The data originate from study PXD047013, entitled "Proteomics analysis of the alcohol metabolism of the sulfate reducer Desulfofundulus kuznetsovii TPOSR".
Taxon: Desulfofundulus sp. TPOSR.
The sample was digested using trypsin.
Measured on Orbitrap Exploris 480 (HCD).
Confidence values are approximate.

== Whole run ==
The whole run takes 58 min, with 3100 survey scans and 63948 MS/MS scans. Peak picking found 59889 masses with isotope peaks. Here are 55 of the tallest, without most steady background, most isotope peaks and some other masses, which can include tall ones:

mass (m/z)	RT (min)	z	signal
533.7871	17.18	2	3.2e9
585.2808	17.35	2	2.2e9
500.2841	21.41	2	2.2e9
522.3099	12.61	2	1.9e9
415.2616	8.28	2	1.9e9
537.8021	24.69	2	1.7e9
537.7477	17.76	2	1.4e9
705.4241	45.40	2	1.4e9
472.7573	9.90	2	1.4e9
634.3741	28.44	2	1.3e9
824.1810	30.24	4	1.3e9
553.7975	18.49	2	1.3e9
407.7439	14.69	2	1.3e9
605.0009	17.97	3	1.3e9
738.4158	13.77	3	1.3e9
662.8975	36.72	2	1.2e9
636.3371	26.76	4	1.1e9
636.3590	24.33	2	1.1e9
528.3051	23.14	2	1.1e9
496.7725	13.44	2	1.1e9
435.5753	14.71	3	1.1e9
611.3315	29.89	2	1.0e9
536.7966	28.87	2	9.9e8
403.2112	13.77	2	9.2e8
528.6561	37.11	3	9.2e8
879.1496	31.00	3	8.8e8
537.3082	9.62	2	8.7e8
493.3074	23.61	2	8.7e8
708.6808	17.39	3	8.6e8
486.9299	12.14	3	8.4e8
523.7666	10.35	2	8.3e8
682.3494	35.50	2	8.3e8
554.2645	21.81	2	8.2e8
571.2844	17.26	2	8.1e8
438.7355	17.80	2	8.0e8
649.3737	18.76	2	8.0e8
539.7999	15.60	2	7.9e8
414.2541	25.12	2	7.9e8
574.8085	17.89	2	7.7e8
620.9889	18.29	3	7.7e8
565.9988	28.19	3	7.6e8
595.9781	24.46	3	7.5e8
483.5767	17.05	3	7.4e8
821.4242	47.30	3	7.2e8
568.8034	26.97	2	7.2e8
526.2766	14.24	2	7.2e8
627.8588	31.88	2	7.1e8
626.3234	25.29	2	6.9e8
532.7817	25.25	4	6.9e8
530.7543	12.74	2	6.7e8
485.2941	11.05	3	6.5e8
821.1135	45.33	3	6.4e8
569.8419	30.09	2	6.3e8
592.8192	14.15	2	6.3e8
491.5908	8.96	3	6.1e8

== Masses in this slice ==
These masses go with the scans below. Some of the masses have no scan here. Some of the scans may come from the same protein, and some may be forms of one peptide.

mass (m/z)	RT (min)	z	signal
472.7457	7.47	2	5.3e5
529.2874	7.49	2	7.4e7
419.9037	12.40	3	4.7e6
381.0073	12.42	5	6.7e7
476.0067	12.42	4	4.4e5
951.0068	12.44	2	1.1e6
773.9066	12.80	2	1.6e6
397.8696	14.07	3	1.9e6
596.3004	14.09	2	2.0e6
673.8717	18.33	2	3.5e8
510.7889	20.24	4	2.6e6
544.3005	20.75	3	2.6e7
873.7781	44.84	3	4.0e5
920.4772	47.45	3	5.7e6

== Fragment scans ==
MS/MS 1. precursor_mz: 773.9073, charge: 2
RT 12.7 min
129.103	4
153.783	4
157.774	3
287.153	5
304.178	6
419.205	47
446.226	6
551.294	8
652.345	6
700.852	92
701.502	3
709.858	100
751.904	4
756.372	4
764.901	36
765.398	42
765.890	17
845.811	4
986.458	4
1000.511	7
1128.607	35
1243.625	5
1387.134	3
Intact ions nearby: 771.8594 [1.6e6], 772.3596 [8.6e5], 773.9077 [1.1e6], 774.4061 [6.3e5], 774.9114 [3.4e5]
Fragment ions:
- 129.10: y1-H2O
- 287.15: b2-NH3
- 304.18: b2
- 419.21: b3
- 446.23: y4
- 551.29: b9²⁺
- 700.85: b12²⁺
- 764.90: precursor-H2O²⁺
- 765.40: precursor-NH3²⁺
- 1128.61: y10
- 1243.63: y11
Peptide: FRDPQLTSRPSDK
How sure: strong
Protein: Carbon monoxide dehydrogenase (SAMN02745219_00981, A0A1M6DNC7, Desulfofundulus thermosubterraneus)

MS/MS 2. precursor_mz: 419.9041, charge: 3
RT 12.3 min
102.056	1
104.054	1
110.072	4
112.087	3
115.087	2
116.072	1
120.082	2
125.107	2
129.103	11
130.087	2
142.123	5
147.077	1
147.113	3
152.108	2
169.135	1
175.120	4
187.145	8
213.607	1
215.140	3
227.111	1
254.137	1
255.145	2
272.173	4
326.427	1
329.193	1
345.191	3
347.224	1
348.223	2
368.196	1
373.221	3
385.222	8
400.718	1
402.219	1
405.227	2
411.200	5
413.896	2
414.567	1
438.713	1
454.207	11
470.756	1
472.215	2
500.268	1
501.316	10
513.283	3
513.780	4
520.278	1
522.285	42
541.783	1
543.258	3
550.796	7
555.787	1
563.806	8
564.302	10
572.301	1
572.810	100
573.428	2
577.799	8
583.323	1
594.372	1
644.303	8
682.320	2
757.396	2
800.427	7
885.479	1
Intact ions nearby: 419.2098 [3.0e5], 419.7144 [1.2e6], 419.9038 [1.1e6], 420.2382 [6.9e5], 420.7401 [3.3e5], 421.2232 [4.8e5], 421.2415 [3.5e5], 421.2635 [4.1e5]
Fragment ions:
- 112.09: Imm-R-NH3
- 175.12: y1
- 187.15: a2
- 215.14: b2
- 255.15: y2-NH3
- 272.17: y2
- 345.19: internal TSR
- 373.22: y3
- 400.72: y7²⁺
- 413.90: precursor-H2O³⁺
- 501.32: y4
- 513.28: y9-H2O²⁺
- 513.78: y9-H2O²⁺+i
- 522.29: y9²⁺
- 563.81: y10-H2O²⁺
- 564.30: y10-NH3²⁺
- 572.81: y10²⁺
- 800.43: y7
- 885.48: b8
Peptide: LTSRPSDKTPR
How sure: very strong
Protein: Carbon monoxide dehydrogenase (SAMN02745219_00981, A0A1M6DNC7, Desulfofundulus thermosubterraneus)

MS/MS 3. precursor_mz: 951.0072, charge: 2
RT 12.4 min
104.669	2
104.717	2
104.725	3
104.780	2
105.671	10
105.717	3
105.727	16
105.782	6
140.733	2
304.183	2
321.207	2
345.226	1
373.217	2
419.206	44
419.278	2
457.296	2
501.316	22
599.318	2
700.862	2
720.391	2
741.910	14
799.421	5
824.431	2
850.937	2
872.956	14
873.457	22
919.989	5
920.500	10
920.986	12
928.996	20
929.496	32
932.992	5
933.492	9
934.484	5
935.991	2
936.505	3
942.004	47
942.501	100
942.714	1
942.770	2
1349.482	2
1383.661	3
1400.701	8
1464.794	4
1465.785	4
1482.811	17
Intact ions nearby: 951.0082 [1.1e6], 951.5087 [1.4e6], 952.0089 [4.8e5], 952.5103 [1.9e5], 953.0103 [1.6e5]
Fragment ions:
- 373.22: y3
- 419.21: b3
- 501.32: y4
- 599.32: y5-NH3
- 741.91: y13²⁺
- 799.42: y14²⁺
- 942.00: precursor-H2O²⁺
- 942.50: precursor-NH3²⁺
- 1383.66: b12-NH3
- 1400.70: b12
- 1464.79: y13-H2O
- 1465.79: y13-NH3
- 1482.81: y13
Peptide: FRDPQLTSRPSDKTPR
How sure: strong
Protein: Carbon monoxide dehydrogenase (SAMN02745219_00981, A0A1M6DNC7, Desulfofundulus thermosubterraneus)

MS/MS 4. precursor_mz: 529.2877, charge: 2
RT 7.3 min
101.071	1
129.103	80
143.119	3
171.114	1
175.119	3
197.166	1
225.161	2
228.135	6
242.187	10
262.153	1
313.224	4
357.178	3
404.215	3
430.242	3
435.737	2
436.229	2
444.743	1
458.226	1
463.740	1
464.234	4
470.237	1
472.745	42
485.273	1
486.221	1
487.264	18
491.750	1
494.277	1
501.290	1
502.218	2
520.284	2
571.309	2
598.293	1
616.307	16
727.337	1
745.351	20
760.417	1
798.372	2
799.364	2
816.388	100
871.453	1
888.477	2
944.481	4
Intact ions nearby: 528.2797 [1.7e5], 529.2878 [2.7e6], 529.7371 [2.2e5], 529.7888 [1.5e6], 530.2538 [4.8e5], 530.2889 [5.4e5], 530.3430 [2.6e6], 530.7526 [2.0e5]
Fragment ions:
- 175.12: y1
- 225.16: b2-NH3
- 242.19: b2
- 262.15: y2
- 313.22: b3
- 430.24: y4
- 458.23: internal KAEE
- 463.74: y9-H2O²⁺
- 464.23: y9-NH3²⁺
- 470.24: y5-NH3
- 472.75: y9²⁺
- 487.26: y5
- 520.28: precursor-H2O²⁺
- 571.31: b5
- 598.29: y6-H2O
- 616.31: y6
- 727.34: y7-H2O
- 745.35: y7
- 798.37: y8-H2O
- 799.36: y8-NH3
- 816.39: y8
- 944.48: y9
Peptide: IKAEEGPASR
How sure: very strong
Protein: Carbon monoxide dehydrogenase (SAMN02745219_00981, A0A1M6DNC7, Desulfofundulus thermosubterraneus)

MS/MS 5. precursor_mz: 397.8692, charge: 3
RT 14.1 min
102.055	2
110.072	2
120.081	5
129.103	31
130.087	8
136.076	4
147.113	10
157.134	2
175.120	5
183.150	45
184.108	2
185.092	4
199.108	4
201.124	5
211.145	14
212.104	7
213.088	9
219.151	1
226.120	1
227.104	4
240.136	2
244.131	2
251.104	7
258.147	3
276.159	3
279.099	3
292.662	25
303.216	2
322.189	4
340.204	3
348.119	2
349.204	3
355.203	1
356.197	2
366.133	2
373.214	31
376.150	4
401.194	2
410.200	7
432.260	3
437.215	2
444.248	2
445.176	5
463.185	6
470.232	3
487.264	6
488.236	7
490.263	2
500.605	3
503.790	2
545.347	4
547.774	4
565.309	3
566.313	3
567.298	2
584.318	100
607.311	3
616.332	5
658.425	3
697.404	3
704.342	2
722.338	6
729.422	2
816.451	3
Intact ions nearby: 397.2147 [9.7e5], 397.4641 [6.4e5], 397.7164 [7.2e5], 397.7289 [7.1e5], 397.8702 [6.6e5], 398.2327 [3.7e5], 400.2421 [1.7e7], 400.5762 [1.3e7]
Fragment ions:
- 102.06: Imm-E
- 129.10: y1-H2O
- 130.09: y1-NH3
- 136.08: Imm-Y
- 147.11: y1
- 185.09: a2
- 213.09: b2
- 258.15: y2-H2O
- 276.16: y2
- 348.12: internal DYS-H2O
- 355.20: y3-H2O
- 366.13: internal DYS
- 373.21: y3
- 376.15: b3
- 401.19: b7-H2O²⁺
- 410.20: b7²⁺
- 444.25: internal SIKD
- 445.18: b4-H2O
- 463.19: b4
- 470.23: y4-H2O
- 488.24: y4
- 490.26: y8²⁺
- 547.77: y9²⁺
- 616.33: y5
- 729.42: y6
- 816.45: y7
Peptide: PDYSIKDPEK
How sure: very strong
Protein: Carbon monoxide dehydrogenase (SAMN02745219_00981, A0A1M6DNC7, Desulfofundulus thermosubterraneus)

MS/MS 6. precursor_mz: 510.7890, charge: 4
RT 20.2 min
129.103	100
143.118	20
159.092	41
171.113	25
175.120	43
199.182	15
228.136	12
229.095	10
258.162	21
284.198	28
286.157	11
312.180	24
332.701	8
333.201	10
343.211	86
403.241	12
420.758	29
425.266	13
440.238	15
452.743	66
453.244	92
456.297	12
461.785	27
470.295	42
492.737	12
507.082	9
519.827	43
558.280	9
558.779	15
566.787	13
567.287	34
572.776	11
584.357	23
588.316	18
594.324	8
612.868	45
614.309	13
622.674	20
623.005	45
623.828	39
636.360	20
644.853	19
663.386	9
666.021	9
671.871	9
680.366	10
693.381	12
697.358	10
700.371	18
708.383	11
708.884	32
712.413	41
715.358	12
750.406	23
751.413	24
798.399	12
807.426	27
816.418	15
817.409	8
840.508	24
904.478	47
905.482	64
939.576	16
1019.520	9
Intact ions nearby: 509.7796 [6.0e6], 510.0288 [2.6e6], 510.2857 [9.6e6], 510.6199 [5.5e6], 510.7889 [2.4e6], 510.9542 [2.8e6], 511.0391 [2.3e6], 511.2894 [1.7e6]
Fragment ions:
- 159.09: Imm-W
- 175.12: y1
- 343.21: y3
- 420.76: y7²⁺
- 456.30: y4
- 461.79: y8-NH3²⁺
- 470.30: y8²⁺
- 519.83: y9²⁺
- 584.36: y5
- 612.87: y10²⁺
- 622.67: b17³⁺
- 663.39: y11²⁺
- 697.36: b7-H2O
- 712.41: y6
- 715.36: b7
- 798.40: b8-H2O
- 816.42: b8
- 840.51: y7
- 939.58: y8
Peptide: LKGE(me)GESTWVVKQQIPAR
How sure: very weak
Next best: LKGEGE(me)STWVVKQQIPAR, very weak; LK(me)GEGESTWVVKQQIPAR, very weak
Protein: Carbon monoxide dehydrogenase (SAMN02745219_00981, A0A1M6DNC7, Desulfofundulus thermosubterraneus)

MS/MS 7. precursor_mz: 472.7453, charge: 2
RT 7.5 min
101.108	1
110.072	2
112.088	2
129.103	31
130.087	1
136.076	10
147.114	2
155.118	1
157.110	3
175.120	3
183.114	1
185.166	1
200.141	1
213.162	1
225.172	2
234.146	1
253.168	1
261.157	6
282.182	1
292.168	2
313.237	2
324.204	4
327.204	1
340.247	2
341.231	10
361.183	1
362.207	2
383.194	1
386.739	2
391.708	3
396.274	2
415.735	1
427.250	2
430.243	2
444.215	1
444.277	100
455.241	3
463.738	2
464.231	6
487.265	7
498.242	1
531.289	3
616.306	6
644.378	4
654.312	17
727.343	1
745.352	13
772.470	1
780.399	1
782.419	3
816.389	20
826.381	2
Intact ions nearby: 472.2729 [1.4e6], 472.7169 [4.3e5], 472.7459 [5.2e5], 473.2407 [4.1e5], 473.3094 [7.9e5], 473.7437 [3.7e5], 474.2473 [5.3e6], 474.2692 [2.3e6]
Relative to scan 4, the neutral mass is about 113.08 Da lighter. The two peak together, so the shorter may have broken off the longer in the ion source. Shared peaks include that scan's y1, y4, y5, y6, y7 and y8. Moved by the same mass: that scan's b3 to 200.14 (b2 here).
Fragment ions:
- 101.11: a1
- 112.09: Imm-R-NH3
- 157.11: y1-H2O
- 175.12: y1
- 183.11: b2-NH3
- 200.14: b2
- 430.24: y4
- 463.74: precursor-H2O²⁺
- 464.23: precursor-NH3²⁺
- 487.27: y5
- 616.31: y6
- 727.34: y7-H2O
- 745.35: y7
- 816.39: y8
Peptide: KAEEGPASR
How sure: very strong
Protein: Carbon monoxide dehydrogenase (SAMN02745219_00981, A0A1M6DNC7, Desulfofundulus thermosubterraneus)

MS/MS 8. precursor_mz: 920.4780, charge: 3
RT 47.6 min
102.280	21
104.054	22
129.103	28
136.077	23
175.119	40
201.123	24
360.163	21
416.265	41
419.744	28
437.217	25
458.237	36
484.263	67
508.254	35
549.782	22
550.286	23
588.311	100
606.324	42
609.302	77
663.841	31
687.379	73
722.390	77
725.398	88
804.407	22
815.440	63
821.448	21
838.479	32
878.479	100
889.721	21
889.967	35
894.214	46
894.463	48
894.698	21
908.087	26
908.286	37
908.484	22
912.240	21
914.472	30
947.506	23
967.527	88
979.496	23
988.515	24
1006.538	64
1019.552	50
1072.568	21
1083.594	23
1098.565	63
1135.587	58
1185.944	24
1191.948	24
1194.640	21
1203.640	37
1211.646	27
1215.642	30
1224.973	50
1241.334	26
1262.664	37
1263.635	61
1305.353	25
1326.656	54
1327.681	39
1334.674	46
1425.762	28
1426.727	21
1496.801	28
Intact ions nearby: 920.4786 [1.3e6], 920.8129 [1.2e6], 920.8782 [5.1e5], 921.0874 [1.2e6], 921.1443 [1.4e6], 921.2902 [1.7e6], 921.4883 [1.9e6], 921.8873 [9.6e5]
Fragment ions:
- 104.05: Imm-M
- 175.12: y1
- 360.16: internal MID
- 419.74: b8²⁺
- 437.22: y3
- 458.24: b4
- 484.26: b9²⁺
- 508.25: y4
- 549.78: b10²⁺
- 550.29: b10²⁺+i
- 606.32: b11²⁺
- 609.30: y5
- 663.84: b12²⁺
- 722.39: y6
- 725.40: b7
- 804.41: b15-NH3²⁺
- 821.45: y7
- 838.48: b8
- 878.48: y8
- 914.47: precursor-H2O³⁺
- 967.53: b9
- 988.52: y9-H2O
- 1006.54: y9
- 1098.57: b10
- 1135.59: y10
- 1194.64: b11-NH3
- 1211.65: b11
- 1263.64: y11
- 1326.66: b12
- 1334.67: y12
- 1425.76: b13
- 1496.80: b14
Peptide: RSVDPAVLEMIDVAQEQGVITAFDR
How sure: very strong
Protein: Carbon monoxide dehydrogenase (SAMN02745219_00981, A0A1M6DNC7, Desulfofundulus thermosubterraneus)

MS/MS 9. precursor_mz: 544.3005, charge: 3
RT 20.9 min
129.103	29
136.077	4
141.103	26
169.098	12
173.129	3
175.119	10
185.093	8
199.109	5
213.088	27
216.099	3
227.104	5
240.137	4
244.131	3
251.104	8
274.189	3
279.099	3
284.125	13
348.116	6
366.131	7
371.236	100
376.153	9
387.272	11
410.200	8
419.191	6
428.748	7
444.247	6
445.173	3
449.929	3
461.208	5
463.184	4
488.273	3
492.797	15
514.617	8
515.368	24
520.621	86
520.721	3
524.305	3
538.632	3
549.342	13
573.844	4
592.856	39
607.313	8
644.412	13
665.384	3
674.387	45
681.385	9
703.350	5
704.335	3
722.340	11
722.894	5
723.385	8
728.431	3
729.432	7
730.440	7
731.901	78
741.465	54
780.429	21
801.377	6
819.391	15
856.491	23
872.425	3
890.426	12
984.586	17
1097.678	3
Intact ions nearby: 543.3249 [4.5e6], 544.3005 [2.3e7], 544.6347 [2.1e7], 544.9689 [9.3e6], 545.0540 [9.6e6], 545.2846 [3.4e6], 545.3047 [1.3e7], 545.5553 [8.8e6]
Fragment ions:
- 136.08: Imm-Y
- 141.10: a2
- 169.10: b2
- 175.12: y1
- 185.09: internal PD-CO
- 199.11: internal PE-CO
- 213.09: internal PD
- 227.10: internal PE
- 244.13: internal KD
- 251.10: internal YS
- 274.19: y2
- 279.10: internal DY
- 284.13: b3
- 366.13: internal DYS
- 371.24: y6²⁺
- 376.15: internal PDY
- 387.27: y3
- 428.75: y7²⁺
- 444.25: internal SIKD
- 449.93: y11³⁺
- 463.18: internal PDYS
- 488.27: y12³⁺
- 492.80: y8²⁺
- 515.37: y4
- 520.62: y13³⁺
- 549.34: y9²⁺
- 592.86: y10²⁺
- 644.41: y5
- 665.38: y11-H2O²⁺
- 674.39: y11²⁺
- 722.89: y12-H2O²⁺
- 723.39: y12-NH3²⁺
- 731.90: y12²⁺
- 741.47: y6
- 780.43: y13²⁺
- 856.49: y7
- 872.43: b8-H2O
- 890.43: b8
- 984.59: y8
- 1097.68: y9
Peptide: APDYSIKDPEKLVR
How sure: very strong
Protein: Carbon monoxide dehydrogenase (SAMN02745219_00981, A0A1M6DNC7, Desulfofundulus thermosubterraneus)

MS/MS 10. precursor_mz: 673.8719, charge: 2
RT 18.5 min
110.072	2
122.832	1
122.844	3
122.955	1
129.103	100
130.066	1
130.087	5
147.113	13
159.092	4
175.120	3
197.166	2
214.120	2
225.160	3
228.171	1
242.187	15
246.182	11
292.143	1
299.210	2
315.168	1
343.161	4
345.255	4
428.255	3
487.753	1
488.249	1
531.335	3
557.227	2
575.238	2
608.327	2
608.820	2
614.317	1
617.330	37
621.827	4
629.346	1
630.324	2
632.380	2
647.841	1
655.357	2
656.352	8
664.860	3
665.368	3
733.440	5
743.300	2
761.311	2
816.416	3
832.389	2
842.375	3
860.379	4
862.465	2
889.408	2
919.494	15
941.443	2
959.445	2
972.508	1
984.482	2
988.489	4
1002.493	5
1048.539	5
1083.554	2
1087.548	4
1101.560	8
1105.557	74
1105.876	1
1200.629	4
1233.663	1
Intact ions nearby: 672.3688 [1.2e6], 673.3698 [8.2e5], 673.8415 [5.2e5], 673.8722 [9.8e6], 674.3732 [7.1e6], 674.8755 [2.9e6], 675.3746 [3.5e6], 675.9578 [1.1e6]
Fragment ions: -
Peptide: no reliable match

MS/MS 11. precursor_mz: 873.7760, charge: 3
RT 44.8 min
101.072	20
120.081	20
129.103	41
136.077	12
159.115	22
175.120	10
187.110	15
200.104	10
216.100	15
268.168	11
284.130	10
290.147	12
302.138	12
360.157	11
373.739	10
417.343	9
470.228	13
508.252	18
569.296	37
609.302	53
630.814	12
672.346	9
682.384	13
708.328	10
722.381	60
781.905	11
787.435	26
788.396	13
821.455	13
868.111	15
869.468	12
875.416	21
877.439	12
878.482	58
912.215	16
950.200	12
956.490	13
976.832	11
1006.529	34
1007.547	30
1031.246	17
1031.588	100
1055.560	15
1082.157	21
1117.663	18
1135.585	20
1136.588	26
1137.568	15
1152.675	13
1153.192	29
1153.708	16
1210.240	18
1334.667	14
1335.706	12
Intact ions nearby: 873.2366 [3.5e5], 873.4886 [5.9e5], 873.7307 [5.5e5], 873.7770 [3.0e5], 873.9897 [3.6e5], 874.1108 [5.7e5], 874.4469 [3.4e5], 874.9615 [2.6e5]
Relative to scan 8, this peptide measures about 140.11 Da lighter. Recurring here: scan 8's y4, y5, y6, y7, y8, y9, y10 and y12.
Fragment ions:
- 101.07: Imm-Q
- 120.08: Imm-F
- 159.12: a2
- 175.12: y1
- 187.11: b2
- 200.10: internal AQ
- 268.17: internal PAV
- 284.13: b3-H2O
- 290.15: y2
- 302.14: b3
- 470.23: b5
- 508.25: y4
- 569.30: b6
- 609.30: y5
- 682.38: b7
- 722.38: y6
- 821.46: y7
- 868.11: precursor-NH3³⁺
- 878.48: y8
- 1006.53: y9
- 1007.55: b10-CH4SO
- 1135.59: y10
- 1136.59: y10+i
- 1334.67: y12
Peptide: SVDPAVLEM(ox)IDVAQEQGVITAFDR
How sure: very strong
Protein: Carbon monoxide dehydrogenase (SAMN02745219_00981, A0A1M6DNC7, Desulfofundulus thermosubterraneus)

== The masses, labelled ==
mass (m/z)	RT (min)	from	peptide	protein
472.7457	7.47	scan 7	KAEEGPASR	Carbon monoxide dehydrogenase (A0A1M6DNC7)
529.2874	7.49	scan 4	IKAEEGPASR	Carbon monoxide dehydrogenase (A0A1M6DNC7)
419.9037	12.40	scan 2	LTSRPSDKTPR	Carbon monoxide dehydrogenase (A0A1M6DNC7)
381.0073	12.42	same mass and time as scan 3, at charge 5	FRDPQLTSRPSDKTPR	Carbon monoxide dehydrogenase (A0A1M6DNC7)
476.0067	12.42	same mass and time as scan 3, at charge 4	FRDPQLTSRPSDKTPR	Carbon monoxide dehydrogenase (A0A1M6DNC7)
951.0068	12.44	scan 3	FRDPQLTSRPSDKTPR	Carbon monoxide dehydrogenase (A0A1M6DNC7)
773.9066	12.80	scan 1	FRDPQLTSRPSDK	Carbon monoxide dehydrogenase (A0A1M6DNC7)
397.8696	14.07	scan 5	PDYSIKDPEK	Carbon monoxide dehydrogenase (A0A1M6DNC7)
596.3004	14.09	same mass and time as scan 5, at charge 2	PDYSIKDPEK	Carbon monoxide dehydrogenase (A0A1M6DNC7)
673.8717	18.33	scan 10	not assigned	-
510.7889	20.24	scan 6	LKGE(me)GESTWVVKQQIPAR (site uncertain)	Carbon monoxide dehydrogenase (A0A1M6DNC7)
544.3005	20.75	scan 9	APDYSIKDPEKLVR	Carbon monoxide dehydrogenase (A0A1M6DNC7)
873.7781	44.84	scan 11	SVDPAVLEM(ox)IDVAQEQGVITAFDR	Carbon monoxide dehydrogenase (A0A1M6DNC7)
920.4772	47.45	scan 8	RSVDPAVLEMIDVAQEQGVITAFDR	Carbon monoxide dehydrogenase (A0A1M6DNC7)

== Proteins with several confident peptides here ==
- Scans 1, 2, 3, 4, 5, 6, 7, 8, 9 and 11: 10 peptides of Carbon monoxide dehydrogenase (SAMN02745219_00981, A0A1M6DNC7, Desulfofundulus thermosubterraneus). These scans cover residues 4-19, 28-52, 79-88, 133-146 and 178-195 of its 673 residues.